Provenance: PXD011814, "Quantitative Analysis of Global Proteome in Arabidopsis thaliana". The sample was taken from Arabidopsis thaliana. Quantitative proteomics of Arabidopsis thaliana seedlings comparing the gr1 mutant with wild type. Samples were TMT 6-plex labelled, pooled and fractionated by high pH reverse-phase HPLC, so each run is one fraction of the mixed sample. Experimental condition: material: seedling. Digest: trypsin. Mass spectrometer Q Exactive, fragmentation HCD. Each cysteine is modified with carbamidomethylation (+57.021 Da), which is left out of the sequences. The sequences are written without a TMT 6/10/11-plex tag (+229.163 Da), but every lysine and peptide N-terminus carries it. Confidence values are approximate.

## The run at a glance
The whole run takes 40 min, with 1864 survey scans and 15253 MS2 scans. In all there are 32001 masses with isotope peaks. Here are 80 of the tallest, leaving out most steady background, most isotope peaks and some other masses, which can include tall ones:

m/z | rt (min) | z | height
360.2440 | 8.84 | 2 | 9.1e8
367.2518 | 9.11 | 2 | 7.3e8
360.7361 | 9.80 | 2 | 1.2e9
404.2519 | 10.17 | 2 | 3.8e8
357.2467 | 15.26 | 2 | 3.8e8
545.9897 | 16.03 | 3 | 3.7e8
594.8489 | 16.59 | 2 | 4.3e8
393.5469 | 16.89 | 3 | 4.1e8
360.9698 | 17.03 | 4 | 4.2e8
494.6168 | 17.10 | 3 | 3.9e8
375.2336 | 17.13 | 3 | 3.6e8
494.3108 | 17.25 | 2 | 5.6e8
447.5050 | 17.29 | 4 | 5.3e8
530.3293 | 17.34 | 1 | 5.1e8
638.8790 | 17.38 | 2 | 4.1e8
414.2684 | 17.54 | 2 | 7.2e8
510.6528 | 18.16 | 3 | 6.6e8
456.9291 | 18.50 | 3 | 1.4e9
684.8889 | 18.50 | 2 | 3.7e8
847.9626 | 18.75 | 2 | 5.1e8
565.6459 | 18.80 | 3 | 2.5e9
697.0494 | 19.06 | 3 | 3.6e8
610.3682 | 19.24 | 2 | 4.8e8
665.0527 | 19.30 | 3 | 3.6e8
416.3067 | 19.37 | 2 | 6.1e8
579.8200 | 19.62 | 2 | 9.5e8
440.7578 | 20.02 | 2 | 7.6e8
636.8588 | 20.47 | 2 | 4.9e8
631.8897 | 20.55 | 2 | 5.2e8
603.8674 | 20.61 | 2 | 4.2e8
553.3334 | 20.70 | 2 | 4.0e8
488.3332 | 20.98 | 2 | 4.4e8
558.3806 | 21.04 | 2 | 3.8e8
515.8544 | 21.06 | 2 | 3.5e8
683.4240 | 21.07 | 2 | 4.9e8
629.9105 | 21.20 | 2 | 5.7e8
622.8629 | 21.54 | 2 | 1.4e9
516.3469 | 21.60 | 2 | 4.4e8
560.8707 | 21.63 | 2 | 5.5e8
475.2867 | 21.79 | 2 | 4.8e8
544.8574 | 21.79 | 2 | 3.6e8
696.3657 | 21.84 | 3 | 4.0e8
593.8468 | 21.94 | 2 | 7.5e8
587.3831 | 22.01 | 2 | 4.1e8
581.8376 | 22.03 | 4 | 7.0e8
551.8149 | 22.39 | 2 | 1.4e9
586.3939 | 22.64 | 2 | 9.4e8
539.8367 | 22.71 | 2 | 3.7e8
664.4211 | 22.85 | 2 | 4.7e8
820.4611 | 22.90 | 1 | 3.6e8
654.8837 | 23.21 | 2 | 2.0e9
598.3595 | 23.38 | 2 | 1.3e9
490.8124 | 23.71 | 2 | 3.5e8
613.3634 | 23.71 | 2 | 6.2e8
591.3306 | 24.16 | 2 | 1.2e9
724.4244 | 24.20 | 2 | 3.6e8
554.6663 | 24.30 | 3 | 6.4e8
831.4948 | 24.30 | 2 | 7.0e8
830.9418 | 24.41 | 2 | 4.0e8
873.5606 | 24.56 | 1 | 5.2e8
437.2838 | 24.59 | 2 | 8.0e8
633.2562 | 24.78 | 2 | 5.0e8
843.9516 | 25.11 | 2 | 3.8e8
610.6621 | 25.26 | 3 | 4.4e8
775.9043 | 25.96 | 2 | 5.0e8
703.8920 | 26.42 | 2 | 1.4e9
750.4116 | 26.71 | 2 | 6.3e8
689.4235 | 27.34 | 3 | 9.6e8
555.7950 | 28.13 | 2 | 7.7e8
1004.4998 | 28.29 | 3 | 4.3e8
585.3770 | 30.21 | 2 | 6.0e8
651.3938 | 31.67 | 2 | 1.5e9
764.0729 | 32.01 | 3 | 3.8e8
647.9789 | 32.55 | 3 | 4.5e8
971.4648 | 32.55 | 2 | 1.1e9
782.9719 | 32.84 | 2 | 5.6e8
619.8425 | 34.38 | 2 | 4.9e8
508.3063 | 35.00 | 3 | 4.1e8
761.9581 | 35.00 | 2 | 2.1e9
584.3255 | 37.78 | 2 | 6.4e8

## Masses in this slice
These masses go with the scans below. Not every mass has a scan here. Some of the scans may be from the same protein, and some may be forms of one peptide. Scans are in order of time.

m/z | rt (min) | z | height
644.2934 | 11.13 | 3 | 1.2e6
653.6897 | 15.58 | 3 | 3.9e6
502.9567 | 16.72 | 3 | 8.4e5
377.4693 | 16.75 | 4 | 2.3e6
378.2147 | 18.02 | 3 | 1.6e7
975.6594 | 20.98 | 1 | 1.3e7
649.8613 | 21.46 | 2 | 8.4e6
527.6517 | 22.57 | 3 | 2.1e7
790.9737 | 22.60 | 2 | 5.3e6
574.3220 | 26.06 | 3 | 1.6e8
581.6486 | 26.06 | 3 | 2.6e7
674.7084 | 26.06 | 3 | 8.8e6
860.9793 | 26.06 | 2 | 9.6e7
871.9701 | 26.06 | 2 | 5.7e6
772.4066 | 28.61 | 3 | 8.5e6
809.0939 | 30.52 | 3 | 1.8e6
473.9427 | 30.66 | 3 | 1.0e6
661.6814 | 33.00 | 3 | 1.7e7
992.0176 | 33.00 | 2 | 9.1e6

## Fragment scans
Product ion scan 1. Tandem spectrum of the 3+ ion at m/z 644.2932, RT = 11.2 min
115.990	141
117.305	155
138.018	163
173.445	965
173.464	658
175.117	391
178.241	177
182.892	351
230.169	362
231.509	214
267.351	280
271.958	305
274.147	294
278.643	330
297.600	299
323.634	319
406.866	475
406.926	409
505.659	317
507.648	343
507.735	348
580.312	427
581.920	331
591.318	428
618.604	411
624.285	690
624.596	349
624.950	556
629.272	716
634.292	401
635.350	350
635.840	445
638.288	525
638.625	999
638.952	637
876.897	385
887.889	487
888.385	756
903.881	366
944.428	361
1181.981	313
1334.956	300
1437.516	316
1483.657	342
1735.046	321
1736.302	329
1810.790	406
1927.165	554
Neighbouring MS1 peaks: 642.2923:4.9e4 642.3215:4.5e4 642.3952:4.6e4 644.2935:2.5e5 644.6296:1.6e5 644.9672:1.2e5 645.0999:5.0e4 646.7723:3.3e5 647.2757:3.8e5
Peptide call: unidentified

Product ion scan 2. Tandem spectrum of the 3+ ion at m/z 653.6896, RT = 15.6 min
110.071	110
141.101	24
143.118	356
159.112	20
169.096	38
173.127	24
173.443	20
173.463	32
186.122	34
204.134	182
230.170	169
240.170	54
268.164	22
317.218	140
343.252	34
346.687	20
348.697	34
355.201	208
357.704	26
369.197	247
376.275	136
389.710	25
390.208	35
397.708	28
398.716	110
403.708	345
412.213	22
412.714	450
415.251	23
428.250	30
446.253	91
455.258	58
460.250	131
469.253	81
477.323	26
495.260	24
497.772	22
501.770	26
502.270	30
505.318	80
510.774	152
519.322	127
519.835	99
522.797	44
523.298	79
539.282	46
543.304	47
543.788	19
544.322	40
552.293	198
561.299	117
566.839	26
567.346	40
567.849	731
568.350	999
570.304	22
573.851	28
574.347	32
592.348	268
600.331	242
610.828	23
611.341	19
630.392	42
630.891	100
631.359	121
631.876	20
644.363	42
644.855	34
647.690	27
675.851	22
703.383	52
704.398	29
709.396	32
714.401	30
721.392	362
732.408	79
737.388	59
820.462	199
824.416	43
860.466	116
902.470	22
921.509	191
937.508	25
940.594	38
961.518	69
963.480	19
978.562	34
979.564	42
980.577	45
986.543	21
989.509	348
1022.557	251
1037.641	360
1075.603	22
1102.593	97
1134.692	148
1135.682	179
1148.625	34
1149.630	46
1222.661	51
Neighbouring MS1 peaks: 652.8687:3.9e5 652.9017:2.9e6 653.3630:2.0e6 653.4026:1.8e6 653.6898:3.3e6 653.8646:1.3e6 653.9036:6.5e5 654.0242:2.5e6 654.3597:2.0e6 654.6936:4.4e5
Peptide call: ANQGHSITTVESEK
Est. probability: 0.99
Source protein: 2'-phosphotransferase (EMB1067, F4IW51)
Fragment matches: 110.071 [immonium H] | 230.170 [cleaved tag] | 369.197 [b_5++] | 376.275 [y_1] | 403.708 [b_6-H2O++] | 412.714 [b_6++] | 415.251 [b_2] | 460.250 [b_7-H2O++] | 469.253 [b_7++] | 505.318 [y_2] | 510.774 [b_8-H2O++] | 543.304 [b_3] | 561.299 [b_9-H2O++] | 570.304 [b_9++] | 592.348 [y_3] | 600.331 [b_4] | 610.828 [b_10-H2O++] | 647.690 [precursor-H2O+++] | 675.851 [b_11-NH3++] | 703.383 [y_4-H2O] | 709.396 [a_5] | 721.392 [y_4] | 737.388 [b_5] | 820.462 [y_5] | 824.416 [b_6] | 921.509 [y_6] | 937.508 [b_7] | 1022.557 [y_7] | 1222.661 [y_9]

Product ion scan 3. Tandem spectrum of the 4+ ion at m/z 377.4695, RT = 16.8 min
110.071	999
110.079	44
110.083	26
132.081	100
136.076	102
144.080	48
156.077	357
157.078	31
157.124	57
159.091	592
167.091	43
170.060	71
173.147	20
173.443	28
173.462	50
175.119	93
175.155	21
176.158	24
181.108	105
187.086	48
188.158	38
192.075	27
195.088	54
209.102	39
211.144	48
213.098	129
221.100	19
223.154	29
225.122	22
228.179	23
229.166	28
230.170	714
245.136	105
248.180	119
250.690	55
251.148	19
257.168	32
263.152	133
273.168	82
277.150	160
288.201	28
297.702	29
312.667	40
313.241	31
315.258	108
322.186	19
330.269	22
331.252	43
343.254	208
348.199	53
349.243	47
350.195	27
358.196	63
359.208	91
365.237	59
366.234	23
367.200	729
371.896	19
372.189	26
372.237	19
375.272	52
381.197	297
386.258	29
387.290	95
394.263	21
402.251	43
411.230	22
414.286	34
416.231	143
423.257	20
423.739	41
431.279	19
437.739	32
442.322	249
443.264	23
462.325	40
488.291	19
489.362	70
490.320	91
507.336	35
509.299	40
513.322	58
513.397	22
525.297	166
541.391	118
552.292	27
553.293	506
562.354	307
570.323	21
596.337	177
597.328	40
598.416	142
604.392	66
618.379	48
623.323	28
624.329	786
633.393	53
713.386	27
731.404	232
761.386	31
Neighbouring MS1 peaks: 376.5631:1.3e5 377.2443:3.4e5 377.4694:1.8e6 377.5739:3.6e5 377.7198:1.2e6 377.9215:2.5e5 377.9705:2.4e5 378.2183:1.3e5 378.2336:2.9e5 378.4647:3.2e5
Peptide call: EGHAHLAWK
Est. probability: 0.99
Source protein: hypothetical protein (AT9943_LOCUS18664, A0A7G2F6T4)
Fragment matches: 110.071 [immonium H] | 159.091 [immonium W] | 167.091 [int GH-CO] | 181.108 [int HA-CO] | 195.088 [int GH] | 209.102 [int HA] | 223.154 [int HL-CO] | 230.170 [cleaved tag] | 251.148 [int HL] | 273.168 [y_2-NH3++] | 277.150 [b_3++] | 312.667 [b_4++] | 322.186 [int AHL] | 359.208 [b_1] | 372.189 [b_5-H2O++] | 381.197 [b_5++] | 416.231 [b_2] | 437.739 [b_6++] | 525.297 [a_3] | 553.293 [b_3] | 562.354 [y_2] | 596.337 [a_4] | 624.329 [b_4] | 633.393 [y_3] | 761.386 [b_5]

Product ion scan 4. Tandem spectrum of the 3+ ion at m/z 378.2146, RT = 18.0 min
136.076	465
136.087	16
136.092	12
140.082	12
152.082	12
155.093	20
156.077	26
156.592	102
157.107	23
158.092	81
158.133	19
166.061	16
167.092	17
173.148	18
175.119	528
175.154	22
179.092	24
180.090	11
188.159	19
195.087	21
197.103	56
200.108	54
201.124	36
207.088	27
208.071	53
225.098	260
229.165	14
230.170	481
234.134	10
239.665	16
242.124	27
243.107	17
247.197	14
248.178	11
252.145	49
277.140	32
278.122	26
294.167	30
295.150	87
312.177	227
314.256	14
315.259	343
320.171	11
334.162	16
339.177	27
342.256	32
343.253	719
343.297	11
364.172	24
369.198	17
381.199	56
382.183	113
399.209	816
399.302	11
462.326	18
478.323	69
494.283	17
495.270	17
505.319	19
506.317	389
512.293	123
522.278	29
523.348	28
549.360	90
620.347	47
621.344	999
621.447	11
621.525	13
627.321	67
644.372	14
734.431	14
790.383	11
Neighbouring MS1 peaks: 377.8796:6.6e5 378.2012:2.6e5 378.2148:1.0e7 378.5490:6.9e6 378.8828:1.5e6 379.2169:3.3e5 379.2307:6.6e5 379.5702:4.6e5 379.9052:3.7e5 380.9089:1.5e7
Peptide call: IYDISHR
Est. probability: 0.99
Source protein: Cyclase-like protein 1 (CYCLASE1, Q93V74) (or a close relative)
Fragment matches: 136.076 [immonium Y] | 156.592 [y_2++] | 157.107 [y_1-H2O] | 158.092 [y_1-NH3] | 175.119 [y_1] | 197.103 [int SH-CO] | 200.108 [y_3++] | 201.124 [int IS] | 207.088 [int SH-H2O] | 225.098 [int SH] | 230.170 [cleaved tag] | 294.167 [y_2-H2O] | 295.150 [y_2-NH3] | 312.177 [y_2] | 315.259 [a_1] | 343.253 [b_1] | 381.199 [y_3-H2O] | 382.183 [y_3-NH3] | 399.209 [y_3] | 478.323 [a_2] | 494.283 [y_4-H2O] | 495.270 [y_4-NH3] | 506.317 [b_2] | 512.293 [y_4] | 621.344 [b_3] | 627.321 [y_5] | 734.431 [b_4] | 790.383 [y_6]

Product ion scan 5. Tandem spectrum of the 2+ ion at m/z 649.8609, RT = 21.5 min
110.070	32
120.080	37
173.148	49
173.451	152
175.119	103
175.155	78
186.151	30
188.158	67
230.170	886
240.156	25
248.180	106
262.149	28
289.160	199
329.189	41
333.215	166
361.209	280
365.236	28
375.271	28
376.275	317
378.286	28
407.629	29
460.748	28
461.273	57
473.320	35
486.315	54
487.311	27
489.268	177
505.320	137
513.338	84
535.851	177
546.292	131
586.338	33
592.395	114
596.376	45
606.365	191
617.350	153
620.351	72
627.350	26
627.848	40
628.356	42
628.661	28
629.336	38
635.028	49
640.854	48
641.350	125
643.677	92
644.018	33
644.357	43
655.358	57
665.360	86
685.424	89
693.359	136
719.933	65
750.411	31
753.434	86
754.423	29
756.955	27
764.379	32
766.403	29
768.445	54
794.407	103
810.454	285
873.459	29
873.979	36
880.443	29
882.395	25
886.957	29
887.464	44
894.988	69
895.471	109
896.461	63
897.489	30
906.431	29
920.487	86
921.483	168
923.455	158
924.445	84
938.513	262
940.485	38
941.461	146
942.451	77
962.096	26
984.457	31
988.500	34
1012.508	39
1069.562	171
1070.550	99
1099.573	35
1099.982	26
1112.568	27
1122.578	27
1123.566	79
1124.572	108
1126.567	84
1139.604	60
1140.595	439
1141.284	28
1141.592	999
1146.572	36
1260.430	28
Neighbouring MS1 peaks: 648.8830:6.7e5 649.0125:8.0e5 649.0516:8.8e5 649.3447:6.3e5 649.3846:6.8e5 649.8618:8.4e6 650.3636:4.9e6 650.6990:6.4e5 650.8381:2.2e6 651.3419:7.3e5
Peptide call: MQGFTEK
Est. probability: 0.99
Source protein: G-patch domain-containing protein (Q9FNN4)
Fragment matches: 120.080 [immonium F] | 230.170 [cleaved tag] | 333.215 [a_1] | 361.209 [b_1] | 376.275 [y_1] | 461.273 [a_2] | 487.311 [y_2-H2O] | 489.268 [b_2] | 505.320 [y_2] | 546.292 [b_3] | 606.365 [y_3] | 640.854 [precursor-H2O++] | 641.350 [precursor-NH3++] | 665.360 [a_4] | 693.359 [b_4] | 753.434 [y_4] | 794.407 [b_5] | 810.454 [y_5] | 906.431 [b_6-NH3] | 921.483 [y_6-NH3] | 923.455 [b_6] | 938.513 [y_6]

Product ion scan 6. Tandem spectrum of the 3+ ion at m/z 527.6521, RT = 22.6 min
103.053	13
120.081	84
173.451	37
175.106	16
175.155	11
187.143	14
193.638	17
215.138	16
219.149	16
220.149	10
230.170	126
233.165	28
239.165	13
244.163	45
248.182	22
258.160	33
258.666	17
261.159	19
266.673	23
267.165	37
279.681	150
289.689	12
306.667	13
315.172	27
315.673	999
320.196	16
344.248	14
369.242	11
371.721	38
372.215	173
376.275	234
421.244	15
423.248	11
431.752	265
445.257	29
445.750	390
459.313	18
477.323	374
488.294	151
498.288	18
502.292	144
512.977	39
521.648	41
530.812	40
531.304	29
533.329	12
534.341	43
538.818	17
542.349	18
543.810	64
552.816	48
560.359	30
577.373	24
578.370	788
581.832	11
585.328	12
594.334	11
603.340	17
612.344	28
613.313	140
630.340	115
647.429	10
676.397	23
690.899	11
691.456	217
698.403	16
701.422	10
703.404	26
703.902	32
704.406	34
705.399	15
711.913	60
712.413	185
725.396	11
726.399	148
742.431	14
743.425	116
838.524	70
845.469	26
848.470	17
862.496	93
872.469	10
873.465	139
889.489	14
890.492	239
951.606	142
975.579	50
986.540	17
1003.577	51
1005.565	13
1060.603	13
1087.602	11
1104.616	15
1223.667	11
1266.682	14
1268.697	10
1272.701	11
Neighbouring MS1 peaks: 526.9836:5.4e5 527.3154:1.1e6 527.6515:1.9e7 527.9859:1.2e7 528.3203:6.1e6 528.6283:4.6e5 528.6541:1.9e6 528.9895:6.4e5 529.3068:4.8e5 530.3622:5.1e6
Peptide call: REDLFITTK
Est. probability: 0.99
Source protein: Putative NADPH dependent mannose 6-phosphate reductase (Q8LD92)
Fragment matches: 120.081 [immonium F] | 187.143 [int IT-CO] | 193.638 [b_1++] | 215.138 [int IT] | 230.170 [cleaved tag] | 233.165 [int LF-CO] | 239.165 [y_2++] | 258.160 [b_2++] | 261.159 [int LF] | 289.689 [y_3++] | 306.667 [b_3-H2O++] | 315.673 [b_3++] | 372.215 [b_4++] | 376.275 [y_1] | 445.750 [b_5++] | 459.313 [y_2-H2O] | 477.323 [y_2] | 498.288 [b_2-NH3] | 502.292 [b_6++] | 521.648 [precursor-H2O+++] | 543.810 [b_7-H2O++] | 552.816 [b_7++] | 560.359 [y_3-H2O] | 578.370 [y_3] | 594.334 [b_8-H2O++] | 603.340 [b_8++] | 613.313 [b_3-NH3] | 630.340 [b_3] | 691.456 [y_4] | 726.399 [b_4-NH3] | 743.425 [b_4] | 838.524 [y_5] | 862.496 [a_5] | 873.465 [b_5-NH3] | 890.492 [b_5] | 951.606 [y_6] | 975.579 [a_6] | 986.540 [b_6-NH3] | 1003.577 [b_6] | 1087.602 [b_7-NH3] | 1104.616 [b_7]

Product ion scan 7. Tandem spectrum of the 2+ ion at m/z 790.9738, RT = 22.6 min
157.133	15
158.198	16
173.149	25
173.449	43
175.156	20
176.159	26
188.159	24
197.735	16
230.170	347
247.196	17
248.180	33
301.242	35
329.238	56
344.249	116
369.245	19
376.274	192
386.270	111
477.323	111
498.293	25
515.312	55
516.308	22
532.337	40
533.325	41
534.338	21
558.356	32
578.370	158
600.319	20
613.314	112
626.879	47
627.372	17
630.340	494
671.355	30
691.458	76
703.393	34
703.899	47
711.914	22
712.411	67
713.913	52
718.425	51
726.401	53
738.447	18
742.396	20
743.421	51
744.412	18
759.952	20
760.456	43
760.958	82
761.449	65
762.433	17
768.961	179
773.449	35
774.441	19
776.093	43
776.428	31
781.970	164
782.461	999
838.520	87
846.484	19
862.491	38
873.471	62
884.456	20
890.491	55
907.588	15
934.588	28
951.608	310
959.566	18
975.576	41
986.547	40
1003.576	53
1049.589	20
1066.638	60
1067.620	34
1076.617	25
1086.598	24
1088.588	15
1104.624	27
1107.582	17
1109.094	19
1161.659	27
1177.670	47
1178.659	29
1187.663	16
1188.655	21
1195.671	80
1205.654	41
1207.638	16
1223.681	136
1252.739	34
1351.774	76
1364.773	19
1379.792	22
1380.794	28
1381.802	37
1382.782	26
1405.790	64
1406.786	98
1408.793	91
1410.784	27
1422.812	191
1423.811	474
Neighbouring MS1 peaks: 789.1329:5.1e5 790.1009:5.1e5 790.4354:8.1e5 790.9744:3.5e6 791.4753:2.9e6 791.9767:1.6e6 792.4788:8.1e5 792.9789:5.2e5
Same neutral mass as scan 6, at another charge and at about the same time. The peaks in common include scan 6's b_6, b_7, y_1, y_2, y_3, y_4, y_5 and y_6.
Peptide call: REDLFITTK
Est. probability: 0.99
Source protein: Putative NADPH dependent mannose 6-phosphate reductase (Q8LD92)
Fragment matches: 230.170 [cleaved tag] | 376.274 [y_1] | 386.270 [b_1] | 477.323 [y_2] | 515.312 [b_2] | 578.370 [y_3] | 613.314 [b_3-NH3] | 630.340 [b_3] | 691.458 [y_4] | 726.401 [b_4-NH3] | 743.421 [b_4] | 781.970 [precursor-H2O++] | 782.461 [precursor-NH3++] | 838.520 [y_5] | 862.491 [a_5] | 873.471 [b_5-NH3] | 890.491 [b_5] | 934.588 [y_6-NH3] | 951.608 [y_6] | 975.576 [a_6] | 986.547 [b_6-NH3] | 1003.576 [b_6] | 1066.638 [y_7] | 1104.624 [b_7] | 1177.670 [y_8-H2O] | 1178.659 [y_8-NH3] | 1187.663 [b_8-H2O] | 1188.655 [b_8-NH3] | 1195.671 [y_8]
Apparently also in the isolation window: VPPVIQPSASK/2 at m/z 790.99, with 718.425 [y_5] | 846.484 [y_6] | 959.566 [y_7] | 1252.739 [y_10]

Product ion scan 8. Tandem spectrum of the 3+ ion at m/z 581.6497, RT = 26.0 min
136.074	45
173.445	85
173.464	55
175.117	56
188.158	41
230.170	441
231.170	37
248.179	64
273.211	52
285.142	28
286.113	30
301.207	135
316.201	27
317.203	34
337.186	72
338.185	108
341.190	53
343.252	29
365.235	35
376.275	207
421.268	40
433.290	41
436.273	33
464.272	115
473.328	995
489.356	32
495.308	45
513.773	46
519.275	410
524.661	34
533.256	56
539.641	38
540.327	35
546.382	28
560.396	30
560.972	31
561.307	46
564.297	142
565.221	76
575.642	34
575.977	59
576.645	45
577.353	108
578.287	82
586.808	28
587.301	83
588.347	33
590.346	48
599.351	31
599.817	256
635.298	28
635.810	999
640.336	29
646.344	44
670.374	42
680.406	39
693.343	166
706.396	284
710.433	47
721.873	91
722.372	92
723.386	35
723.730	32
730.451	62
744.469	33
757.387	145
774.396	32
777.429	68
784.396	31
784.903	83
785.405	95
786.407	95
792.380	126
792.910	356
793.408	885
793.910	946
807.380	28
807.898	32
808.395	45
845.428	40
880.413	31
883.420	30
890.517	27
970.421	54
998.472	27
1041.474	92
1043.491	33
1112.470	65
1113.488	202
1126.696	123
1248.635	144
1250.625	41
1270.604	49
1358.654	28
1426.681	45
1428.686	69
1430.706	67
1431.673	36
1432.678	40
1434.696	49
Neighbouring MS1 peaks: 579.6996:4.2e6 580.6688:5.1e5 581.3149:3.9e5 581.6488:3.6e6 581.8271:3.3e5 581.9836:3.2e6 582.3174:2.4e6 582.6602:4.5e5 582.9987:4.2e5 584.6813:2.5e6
Peptide call: AYIEALNEDPK and a sodium ion in place of a proton (+21.982 Da), position not fixed by the fragments
Est. probability: 0.90
Source protein: Protein THYLAKOID FORMATION 1, chloroplastic (THF1, Q9SKT0)
Fragment matches: 136.074 [immonium Y] | 230.170 [cleaved tag] | 273.211 [a_1] | 301.207 [b_1] | 376.275 [y_1] | 436.273 [a_2] | 464.272 [b_2] | 473.328 [y_2] | 519.275 [y_7++] | 575.642 [precursor-H2O+++] | 575.977 [precursor-NH3+++] | 577.353 [b_3] | 640.336 [y_9++] | 706.396 [b_4] | 721.873 [y_10++] | 722.372 [y_10++ 13C] | 777.429 [b_5] | 890.517 [b_6] | 1270.604 [b_9]

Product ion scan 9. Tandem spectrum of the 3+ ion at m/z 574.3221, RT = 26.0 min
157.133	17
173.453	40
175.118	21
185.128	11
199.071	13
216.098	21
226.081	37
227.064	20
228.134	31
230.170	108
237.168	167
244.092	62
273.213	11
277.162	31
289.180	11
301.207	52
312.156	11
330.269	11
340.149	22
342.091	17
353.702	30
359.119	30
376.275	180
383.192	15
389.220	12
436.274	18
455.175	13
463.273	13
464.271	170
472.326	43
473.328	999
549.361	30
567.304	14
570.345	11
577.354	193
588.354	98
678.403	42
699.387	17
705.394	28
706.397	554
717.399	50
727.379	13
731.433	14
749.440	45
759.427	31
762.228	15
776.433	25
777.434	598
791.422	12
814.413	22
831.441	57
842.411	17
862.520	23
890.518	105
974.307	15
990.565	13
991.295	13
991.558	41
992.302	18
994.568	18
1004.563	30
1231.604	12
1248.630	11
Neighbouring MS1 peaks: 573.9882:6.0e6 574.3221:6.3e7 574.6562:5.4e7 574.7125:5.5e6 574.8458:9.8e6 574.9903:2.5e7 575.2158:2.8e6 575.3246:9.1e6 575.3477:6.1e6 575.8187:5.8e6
Against scan 8, the neutral mass is about 21.98 Da lighter. Recurring here: scan 8's b_1, b_2, b_3, b_4, b_5, b_6, y_1 and y_2. Moved by the same mass: that scan's b_9 to 1248.630.
Peptide call: AYIEALNEDPK
Est. probability: 0.99
Source protein: Protein THYLAKOID FORMATION 1, chloroplastic (THF1, Q9SKT0)
Fragment matches: 157.133 [int AL-CO] | 185.128 [int AL] | 216.098 [int NE-CO] | 226.081 [int NE-H2O] | 228.134 [int LN] | 230.170 [cleaved tag] | 237.168 [y_2++] | 244.092 [int NE] | 273.213 [a_1] | 301.207 [b_1] | 359.119 [int NED] | 376.275 [y_1] | 436.274 [a_2] | 464.271 [b_2] | 473.328 [y_2] | 549.361 [a_3] | 570.345 [y_3-H2O] | 577.354 [b_3] | 588.354 [y_3] | 678.403 [a_4] | 699.387 [y_4-H2O] | 706.397 [b_4] | 717.399 [y_4] | 749.440 [a_5] | 759.427 [b_5-H2O] | 777.434 [b_5] | 814.413 [y_5-NH3] | 831.441 [y_5] | 862.520 [a_6] | 890.518 [b_6] | 1004.563 [b_7] | 1231.604 [b_9-NH3] | 1248.630 [b_9]

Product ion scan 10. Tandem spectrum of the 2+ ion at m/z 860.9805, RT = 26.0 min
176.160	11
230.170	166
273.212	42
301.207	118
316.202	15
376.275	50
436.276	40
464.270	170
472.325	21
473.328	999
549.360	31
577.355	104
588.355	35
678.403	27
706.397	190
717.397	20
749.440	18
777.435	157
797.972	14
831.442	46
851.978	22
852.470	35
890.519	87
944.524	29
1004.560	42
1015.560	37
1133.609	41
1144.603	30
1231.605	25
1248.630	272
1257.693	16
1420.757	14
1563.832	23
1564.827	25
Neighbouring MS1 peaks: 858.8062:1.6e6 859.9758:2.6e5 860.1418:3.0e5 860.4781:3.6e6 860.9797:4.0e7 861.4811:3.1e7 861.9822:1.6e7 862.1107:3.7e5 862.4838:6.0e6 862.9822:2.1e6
The same neutral mass as scan 9, at another charge and at about the same time. The peaks in common include scan 9's b_6, b_7, b_9, y_1, y_2, y_3, y_4 and y_5.
Peptide call: AYIEALNEDPK
Est. probability: 0.99
Source protein: Protein THYLAKOID FORMATION 1, chloroplastic (THF1, Q9SKT0)
Fragment matches: 230.170 [cleaved tag] | 273.212 [a_1] | 301.207 [b_1] | 376.275 [y_1] | 436.276 [a_2] | 464.270 [b_2] | 473.328 [y_2] | 549.360 [a_3] | 577.355 [b_3] | 588.355 [y_3] | 678.403 [a_4] | 706.397 [b_4] | 717.397 [y_4] | 749.440 [a_5] | 777.435 [b_5] | 831.442 [y_5] | 851.978 [precursor-H2O++] | 852.470 [precursor-NH3++] | 890.519 [b_6] | 944.524 [y_6] | 1004.560 [b_7] | 1015.560 [y_7] | 1133.609 [b_8] | 1144.603 [y_8] | 1231.605 [b_9-NH3] | 1248.630 [b_9] | 1257.693 [y_9] | 1420.757 [y_10]

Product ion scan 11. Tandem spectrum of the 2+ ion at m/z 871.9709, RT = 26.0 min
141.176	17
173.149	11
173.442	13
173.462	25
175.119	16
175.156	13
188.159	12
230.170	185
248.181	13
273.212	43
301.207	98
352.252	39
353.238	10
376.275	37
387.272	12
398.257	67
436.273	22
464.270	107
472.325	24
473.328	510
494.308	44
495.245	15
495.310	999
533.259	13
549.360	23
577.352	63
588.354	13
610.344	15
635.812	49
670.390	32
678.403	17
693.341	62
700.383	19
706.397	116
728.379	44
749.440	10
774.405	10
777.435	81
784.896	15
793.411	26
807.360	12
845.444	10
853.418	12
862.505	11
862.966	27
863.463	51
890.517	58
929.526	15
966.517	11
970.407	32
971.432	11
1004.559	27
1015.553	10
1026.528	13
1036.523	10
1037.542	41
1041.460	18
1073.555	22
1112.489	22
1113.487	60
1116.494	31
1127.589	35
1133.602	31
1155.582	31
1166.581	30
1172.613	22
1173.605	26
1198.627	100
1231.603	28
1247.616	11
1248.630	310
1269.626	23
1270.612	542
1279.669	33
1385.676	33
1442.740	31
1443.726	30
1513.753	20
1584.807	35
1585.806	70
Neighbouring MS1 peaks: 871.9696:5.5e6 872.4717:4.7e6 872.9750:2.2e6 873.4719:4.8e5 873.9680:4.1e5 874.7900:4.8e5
The same neutral mass as scan 8, at another charge and at about the same time. A modification may sit on another residue here, which would move the fragments between the two sites. Shared peaks include scan 8's b_2, b_3, b_4, b_5, b_6, b_9, y_1 and y_2.
Peptide call: AYIEALNEDPK plus a sodium ion in place of a proton (+21.982 Da), site not determined
Est. probability: 0.90
Source protein: Protein THYLAKOID FORMATION 1, chloroplastic (THF1, Q9SKT0)
Fragment matches: 230.170 [cleaved tag] | 273.212 [a_1] | 301.207 [b_1] | 376.275 [y_1] | 436.273 [a_2] | 464.270 [b_2] | 473.328 [y_2] | 549.360 [a_3] | 577.352 [b_3] | 678.403 [a_4] | 706.397 [b_4] | 749.440 [a_5] | 777.435 [b_5] | 853.418 [y_5] | 862.966 [precursor-H2O++] | 863.463 [precursor-NH3++] | 890.517 [b_6] | 1004.559 [b_7] | 1037.542 [y_7] | 1133.602 [b_8] | 1166.581 [y_8] | 1270.612 [b_9] | 1279.669 [y_9] | 1442.740 [y_10]

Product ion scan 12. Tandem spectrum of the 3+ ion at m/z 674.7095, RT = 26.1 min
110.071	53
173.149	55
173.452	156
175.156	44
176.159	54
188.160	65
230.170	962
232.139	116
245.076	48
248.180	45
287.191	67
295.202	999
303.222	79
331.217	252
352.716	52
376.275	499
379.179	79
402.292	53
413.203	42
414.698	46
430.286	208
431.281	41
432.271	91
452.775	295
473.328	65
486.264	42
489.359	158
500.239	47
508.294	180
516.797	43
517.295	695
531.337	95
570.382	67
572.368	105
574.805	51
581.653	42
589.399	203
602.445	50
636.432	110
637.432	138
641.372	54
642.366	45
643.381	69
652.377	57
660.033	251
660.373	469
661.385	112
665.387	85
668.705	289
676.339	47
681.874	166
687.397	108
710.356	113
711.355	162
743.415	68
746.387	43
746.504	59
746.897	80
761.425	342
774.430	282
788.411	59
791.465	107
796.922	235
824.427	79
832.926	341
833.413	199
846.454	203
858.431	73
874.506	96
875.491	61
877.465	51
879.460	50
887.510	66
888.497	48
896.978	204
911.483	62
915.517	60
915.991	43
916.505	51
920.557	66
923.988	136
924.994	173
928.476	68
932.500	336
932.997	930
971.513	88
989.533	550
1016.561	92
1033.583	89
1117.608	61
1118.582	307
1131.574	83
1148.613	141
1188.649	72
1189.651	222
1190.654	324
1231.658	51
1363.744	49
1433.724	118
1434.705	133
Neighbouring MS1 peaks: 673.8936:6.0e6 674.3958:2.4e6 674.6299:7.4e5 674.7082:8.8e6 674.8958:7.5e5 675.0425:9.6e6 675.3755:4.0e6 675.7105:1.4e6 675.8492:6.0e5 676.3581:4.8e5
Peptide call: TVTETIDEISDGRK
Est. probability: 0.99
Source protein: Serine/threonine-protein kinase STN7, chloroplastic (STN7, Q9S713)
Fragment matches: 230.170 [cleaved tag] | 245.076 [int DE] | 295.202 [y_3++] | 303.222 [a_1] | 331.217 [b_1] | 352.716 [y_4++] | 376.275 [y_1] | 402.292 [a_2] | 430.286 [b_2] | 452.775 [y_6++] | 508.294 [y_7-H2O++] | 517.295 [y_7++] | 531.337 [b_3] | 572.368 [y_3-NH3] | 574.805 [y_8++] | 589.399 [y_3] | 642.366 [b_4-H2O] | 660.373 [b_4] | 668.705 [precursor-H2O+++] | 681.874 [y_10++] | 687.397 [y_4-NH3] | 743.415 [b_5-H2O] | 746.387 [y_11++] | 761.425 [b_5] | 774.430 [y_5-NH3] | 788.411 [y_12-NH3++] | 791.465 [y_5] | 796.922 [y_12++] | 846.454 [y_13++] | 874.506 [b_6] | 887.510 [y_6-NH3] | 971.513 [b_7-H2O] | 989.533 [b_7] | 1016.561 [y_7-NH3] | 1033.583 [y_7] | 1118.582 [b_8] | 1131.574 [y_8-NH3] | 1148.613 [y_8] | 1231.658 [b_9] | 1433.724 [b_11]

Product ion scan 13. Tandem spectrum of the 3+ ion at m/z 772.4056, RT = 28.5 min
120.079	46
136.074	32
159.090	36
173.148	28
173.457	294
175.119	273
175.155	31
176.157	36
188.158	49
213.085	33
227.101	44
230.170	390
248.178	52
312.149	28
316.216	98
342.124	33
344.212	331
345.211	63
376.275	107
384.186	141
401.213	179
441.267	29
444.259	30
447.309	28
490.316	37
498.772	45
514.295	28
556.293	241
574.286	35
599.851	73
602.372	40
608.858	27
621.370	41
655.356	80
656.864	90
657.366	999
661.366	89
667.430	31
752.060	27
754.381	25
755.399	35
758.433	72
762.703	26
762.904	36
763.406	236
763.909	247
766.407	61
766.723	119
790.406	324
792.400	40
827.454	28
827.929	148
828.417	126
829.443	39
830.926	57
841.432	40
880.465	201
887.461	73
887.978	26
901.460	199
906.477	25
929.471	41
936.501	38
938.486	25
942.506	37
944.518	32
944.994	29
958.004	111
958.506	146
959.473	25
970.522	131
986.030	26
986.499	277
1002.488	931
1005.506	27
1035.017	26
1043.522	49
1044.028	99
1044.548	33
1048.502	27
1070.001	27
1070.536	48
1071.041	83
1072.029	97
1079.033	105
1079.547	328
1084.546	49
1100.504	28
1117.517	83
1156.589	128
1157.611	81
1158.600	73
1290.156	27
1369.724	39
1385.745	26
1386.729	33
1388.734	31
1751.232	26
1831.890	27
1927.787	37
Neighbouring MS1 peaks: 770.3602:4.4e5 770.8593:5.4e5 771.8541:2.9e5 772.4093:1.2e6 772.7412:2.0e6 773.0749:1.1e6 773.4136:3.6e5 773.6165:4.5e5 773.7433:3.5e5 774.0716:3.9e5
Peptide call: NPDVWKDPDEFIPER
Est. probability: 0.99
Source protein: Cytochrome P450 71B6 (CYP71B6, O65787)
Fragment matches: 120.079 [immonium F] | 159.090 [immonium W] | 175.119 [y_1] | 213.085 [int PD] | 227.101 [int PE] | 230.170 [cleaved tag] | 316.216 [a_1] | 344.212 [b_1] | 384.186 [y_3-NH3] | 401.213 [y_3] | 441.267 [b_2] | 514.295 [y_4] | 556.293 [b_3] | 599.851 [b_6++] | 655.356 [b_4] | 657.366 [b_7++] | 661.366 [y_5] | 758.433 [int DVWK] | 763.406 [b_9++] | 763.909 [b_9++ 13C] | 766.407 [precursor-H2O+++] | 766.723 [precursor-NH3+++] | 790.406 [y_6] | 827.929 [b_10++] | 830.926 [y_11++] | 841.432 [b_5] | 880.465 [y_12++] | 901.460 [b_11++] | 929.471 [y_13-NH3++] | 958.004 [b_12++] | 958.506 [b_12++ 13C] | 970.522 [int PDVWKD] | 986.499 [y_14++] | 1002.488 [y_8] | 1071.041 [b_14++] | 1100.504 [y_9-NH3] | 1117.517 [y_9]

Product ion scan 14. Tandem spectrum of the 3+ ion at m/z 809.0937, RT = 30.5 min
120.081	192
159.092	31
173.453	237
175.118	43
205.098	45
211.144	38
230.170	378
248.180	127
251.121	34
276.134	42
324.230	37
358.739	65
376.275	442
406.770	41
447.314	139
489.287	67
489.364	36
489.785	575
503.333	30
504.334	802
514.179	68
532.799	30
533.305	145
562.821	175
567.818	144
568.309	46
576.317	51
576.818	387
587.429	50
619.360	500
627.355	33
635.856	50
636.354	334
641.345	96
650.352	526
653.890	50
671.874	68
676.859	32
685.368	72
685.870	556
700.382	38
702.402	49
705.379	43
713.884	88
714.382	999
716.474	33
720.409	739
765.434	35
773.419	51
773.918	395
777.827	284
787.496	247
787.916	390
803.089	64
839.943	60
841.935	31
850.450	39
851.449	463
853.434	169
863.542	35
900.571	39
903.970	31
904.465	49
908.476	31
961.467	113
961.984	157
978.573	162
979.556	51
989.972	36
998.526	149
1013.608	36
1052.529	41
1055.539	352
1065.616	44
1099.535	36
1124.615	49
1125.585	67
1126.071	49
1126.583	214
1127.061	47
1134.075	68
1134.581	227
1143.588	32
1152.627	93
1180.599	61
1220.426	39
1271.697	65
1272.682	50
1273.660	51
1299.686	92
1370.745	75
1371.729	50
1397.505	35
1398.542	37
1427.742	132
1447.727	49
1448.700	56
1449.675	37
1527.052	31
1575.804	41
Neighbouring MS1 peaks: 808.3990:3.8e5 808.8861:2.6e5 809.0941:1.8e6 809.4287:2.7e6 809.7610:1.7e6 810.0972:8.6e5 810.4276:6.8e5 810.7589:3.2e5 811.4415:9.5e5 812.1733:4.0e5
Peptide call: KEFDSSFAGFMTDGAK
Est. probability: 0.99
Source protein: Cyclase-like protein 1 (CYCLASE1, Q93V74)
Fragment matches: 120.081 [immonium F] | 205.098 [int GF] | 230.170 [cleaved tag] | 276.134 [int FAG] | 358.739 [b_2++] | 376.275 [y_1] | 447.314 [y_2] | 489.785 [b_4++] | 504.334 [y_3] | 533.305 [b_5++] | 567.818 [b_6-H2O++] | 568.309 [b_6-NH3++] | 576.818 [b_6++] | 587.429 [b_1] | 619.360 [y_4] | 641.345 [b_7-H2O++] | 650.352 [b_7++] | 676.859 [b_8-H2O++] | 685.870 [b_8++] | 702.402 [y_5-H2O] | 705.379 [b_9-H2O++] | 714.382 [b_9++] | 716.474 [b_2] | 720.409 [y_5] | 787.916 [b_10++] | 803.089 [precursor-H2O+++] | 851.449 [y_6] | 853.434 [b_11++] | 863.542 [b_3] | 903.970 [b_12++] | 904.465 [b_12++ 13C] | 961.467 [b_13++] | 978.573 [b_4] | 989.972 [b_14++] | 998.526 [y_7] | 1055.539 [y_8] | 1065.616 [b_5] | 1126.583 [y_9] | 1152.627 [b_6] | 1271.697 [a_7] | 1273.660 [y_10] | 1299.686 [b_7] | 1370.745 [b_8] | 1427.742 [b_9] | 1447.727 [y_12]

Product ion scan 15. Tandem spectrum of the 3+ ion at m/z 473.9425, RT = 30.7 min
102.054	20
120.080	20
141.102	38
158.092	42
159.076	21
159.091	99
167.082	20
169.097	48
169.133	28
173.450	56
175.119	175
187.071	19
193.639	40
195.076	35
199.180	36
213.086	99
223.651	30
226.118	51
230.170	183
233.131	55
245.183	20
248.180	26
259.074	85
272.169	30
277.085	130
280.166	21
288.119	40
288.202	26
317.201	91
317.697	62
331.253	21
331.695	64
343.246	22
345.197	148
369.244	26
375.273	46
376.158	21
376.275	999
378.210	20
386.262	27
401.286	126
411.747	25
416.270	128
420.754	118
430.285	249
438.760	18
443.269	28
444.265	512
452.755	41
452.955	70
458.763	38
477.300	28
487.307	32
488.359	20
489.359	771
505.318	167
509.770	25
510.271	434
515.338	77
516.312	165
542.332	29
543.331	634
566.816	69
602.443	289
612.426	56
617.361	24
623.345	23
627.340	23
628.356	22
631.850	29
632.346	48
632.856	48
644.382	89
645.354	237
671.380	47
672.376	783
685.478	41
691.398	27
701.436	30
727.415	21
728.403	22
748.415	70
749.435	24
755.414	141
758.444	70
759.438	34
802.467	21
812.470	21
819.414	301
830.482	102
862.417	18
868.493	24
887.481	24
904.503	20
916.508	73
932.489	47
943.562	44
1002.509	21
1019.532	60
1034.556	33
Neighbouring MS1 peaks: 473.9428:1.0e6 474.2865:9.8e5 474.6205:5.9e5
Peptide call: RFELEDLLR
Est. probability: 0.99
Source protein: Probable leucine-rich repeat receptor-like protein kinase At1g68400 (At1g68400, Q9M9C5)
Fragment matches: 102.054 [immonium E] | 120.080 [immonium F] | 158.092 [y_1-NH3] | 175.119 [y_1] | 193.639 [b_1++] | 230.170 [cleaved tag] | 288.202 [y_2] | 331.695 [b_3++] | 401.286 [y_3] | 452.755 [b_5++] | 510.271 [b_6++] | 516.312 [y_4] | 566.816 [b_7++] | 627.340 [y_5-H2O] | 645.354 [y_5] | 758.444 [y_6] | 887.481 [y_7] | 904.503 [b_5] | 1002.509 [b_6-NH3] | 1019.532 [b_6] | 1034.556 [y_8]

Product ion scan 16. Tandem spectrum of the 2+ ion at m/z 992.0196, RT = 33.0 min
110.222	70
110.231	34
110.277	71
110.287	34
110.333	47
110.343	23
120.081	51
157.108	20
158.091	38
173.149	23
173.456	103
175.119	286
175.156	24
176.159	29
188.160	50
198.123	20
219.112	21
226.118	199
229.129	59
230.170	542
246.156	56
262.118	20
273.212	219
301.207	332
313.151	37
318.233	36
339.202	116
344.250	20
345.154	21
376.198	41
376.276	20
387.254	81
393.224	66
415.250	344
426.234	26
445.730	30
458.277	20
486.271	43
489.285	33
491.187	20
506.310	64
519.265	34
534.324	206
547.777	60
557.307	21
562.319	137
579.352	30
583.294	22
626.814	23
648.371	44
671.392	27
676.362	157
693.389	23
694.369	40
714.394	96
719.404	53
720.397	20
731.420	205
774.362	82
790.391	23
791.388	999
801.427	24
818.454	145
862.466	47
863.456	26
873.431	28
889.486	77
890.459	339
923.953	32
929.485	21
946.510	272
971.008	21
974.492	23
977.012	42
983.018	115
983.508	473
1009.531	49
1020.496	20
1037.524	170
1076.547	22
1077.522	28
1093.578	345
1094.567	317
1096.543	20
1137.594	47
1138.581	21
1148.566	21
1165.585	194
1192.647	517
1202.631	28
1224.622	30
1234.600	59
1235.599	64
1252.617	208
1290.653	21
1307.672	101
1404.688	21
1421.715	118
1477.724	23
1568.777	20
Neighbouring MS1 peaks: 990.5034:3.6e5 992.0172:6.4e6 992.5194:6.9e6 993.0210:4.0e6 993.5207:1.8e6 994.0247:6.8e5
Peptide call: ANFNDVFGASPQLFAR
Est. probability: 0.99
Source protein: Galactokinase (GAL1, Q9SEE5)
Fragment matches: 120.081 [immonium F] | 157.108 [y_1-H2O] | 158.091 [y_1-NH3] | 175.119 [y_1] | 198.123 [int PQ-CO] | 219.112 [int FA] | 226.118 [int PQ] | 229.129 [y_2-NH3] | 230.170 [cleaved tag] | 246.156 [y_2] | 262.118 [int NF] | 273.212 [a_1] | 301.207 [b_1] | 313.151 [int SPQ] | 339.202 [int PQL] | 376.198 [y_3-NH3] | 387.254 [a_2] | 393.224 [y_3] | 415.250 [b_2] | 426.234 [int SPQL] | 486.271 [int PQLF] | 489.285 [y_4-NH3] | 491.187 [int NFND] | 506.310 [y_4] | 534.324 [a_3] | 557.307 [int PQLFA] | 562.319 [b_3] | 648.371 [a_4] | 676.362 [b_4] | 714.394 [y_6-NH3] | 731.420 [y_6] | 774.362 [b_5-NH3] | 791.388 [b_5] | 801.427 [y_7-NH3] | 818.454 [y_7] | 862.466 [a_6] | 873.431 [b_6-NH3] | 889.486 [y_8] | 890.459 [b_6] | 929.485 [y_9-NH3] | 946.510 [y_9] | 983.018 [precursor-H2O++] | 983.508 [precursor-NH3++] | 1009.531 [a_7] | 1020.496 [b_7-NH3] | 1037.524 [b_7] | 1077.522 [b_8-NH3] | 1093.578 [y_10] | 1137.594 [a_9] | 1148.566 [b_9-NH3] | 1165.585 [b_9] | 1192.647 [y_11] | 1224.622 [a_10] | 1234.600 [b_10-H2O] | 1235.599 [b_10-NH3] | 1252.617 [b_10] | 1290.653 [y_12-NH3] | 1307.672 [y_12] | 1404.688 [y_13-NH3] | 1421.715 [y_13] | 1477.724 [b_12] | 1568.777 [y_14]

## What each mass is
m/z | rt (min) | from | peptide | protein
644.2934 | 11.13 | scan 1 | unassigned | -
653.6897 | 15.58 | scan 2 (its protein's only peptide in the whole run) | ANQGHSITTVESEK | 2'-phosphotransferase (F4IW51) (rests on one peptide)
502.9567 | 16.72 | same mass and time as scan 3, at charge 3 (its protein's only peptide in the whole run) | EGHAHLAWK | hypothetical protein (A0A7G2F6T4) (rests on one peptide)
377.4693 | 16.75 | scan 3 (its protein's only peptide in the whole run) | EGHAHLAWK | hypothetical protein (A0A7G2F6T4) (rests on one peptide)
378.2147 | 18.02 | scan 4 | IYDISHR | CYCLASE1 (or a close relative)
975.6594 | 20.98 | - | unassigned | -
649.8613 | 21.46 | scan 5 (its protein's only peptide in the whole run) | MQGFTEK | G-patch domain-containing protein (Q9FNN4) (rests on one peptide)
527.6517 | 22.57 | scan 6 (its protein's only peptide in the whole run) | REDLFITTK | Putative NADPH dependent mannose 6-phosphate reductase (Q8LD92) (rests on one peptide)
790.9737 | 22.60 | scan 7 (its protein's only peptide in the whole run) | REDLFITTK | Putative NADPH dependent mannose 6-phosphate reductase (Q8LD92) (rests on one peptide)
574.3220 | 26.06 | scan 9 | AYIEALNEDPK | THF1
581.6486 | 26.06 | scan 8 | AYIEALNEDPK and a sodium ion in place of a proton (+21.982 Da), position not fixed by the fragments | THF1
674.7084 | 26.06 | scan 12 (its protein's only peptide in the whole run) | TVTETIDEISDGRK | STN7 (rests on one peptide)
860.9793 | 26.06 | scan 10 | AYIEALNEDPK | THF1
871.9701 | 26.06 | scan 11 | AYIEALNEDPK with a sodium ion in place of a proton (+21.982 Da) (unlocalised) | THF1
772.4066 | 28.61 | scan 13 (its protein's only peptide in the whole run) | NPDVWKDPDEFIPER | CYP71B6 (rests on one peptide)
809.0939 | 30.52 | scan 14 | KEFDSSFAGFMTDGAK | CYCLASE1
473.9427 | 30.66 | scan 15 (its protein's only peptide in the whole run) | RFELEDLLR | At1g68400 (rests on one peptide)
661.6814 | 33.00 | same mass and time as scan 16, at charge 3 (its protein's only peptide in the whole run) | ANFNDVFGASPQLFAR | GAL1 (rests on one peptide)
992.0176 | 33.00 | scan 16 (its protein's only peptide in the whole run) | ANFNDVFGASPQLFAR | GAL1 (rests on one peptide)

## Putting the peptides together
- Scans 4 and 14: 2 peptides of Cyclase-like protein 1 (CYCLASE1, Q93V74). These scans cover residues 40-46 and 164-179 of its 255 residues. 1 of the peptides could also come from a close relative.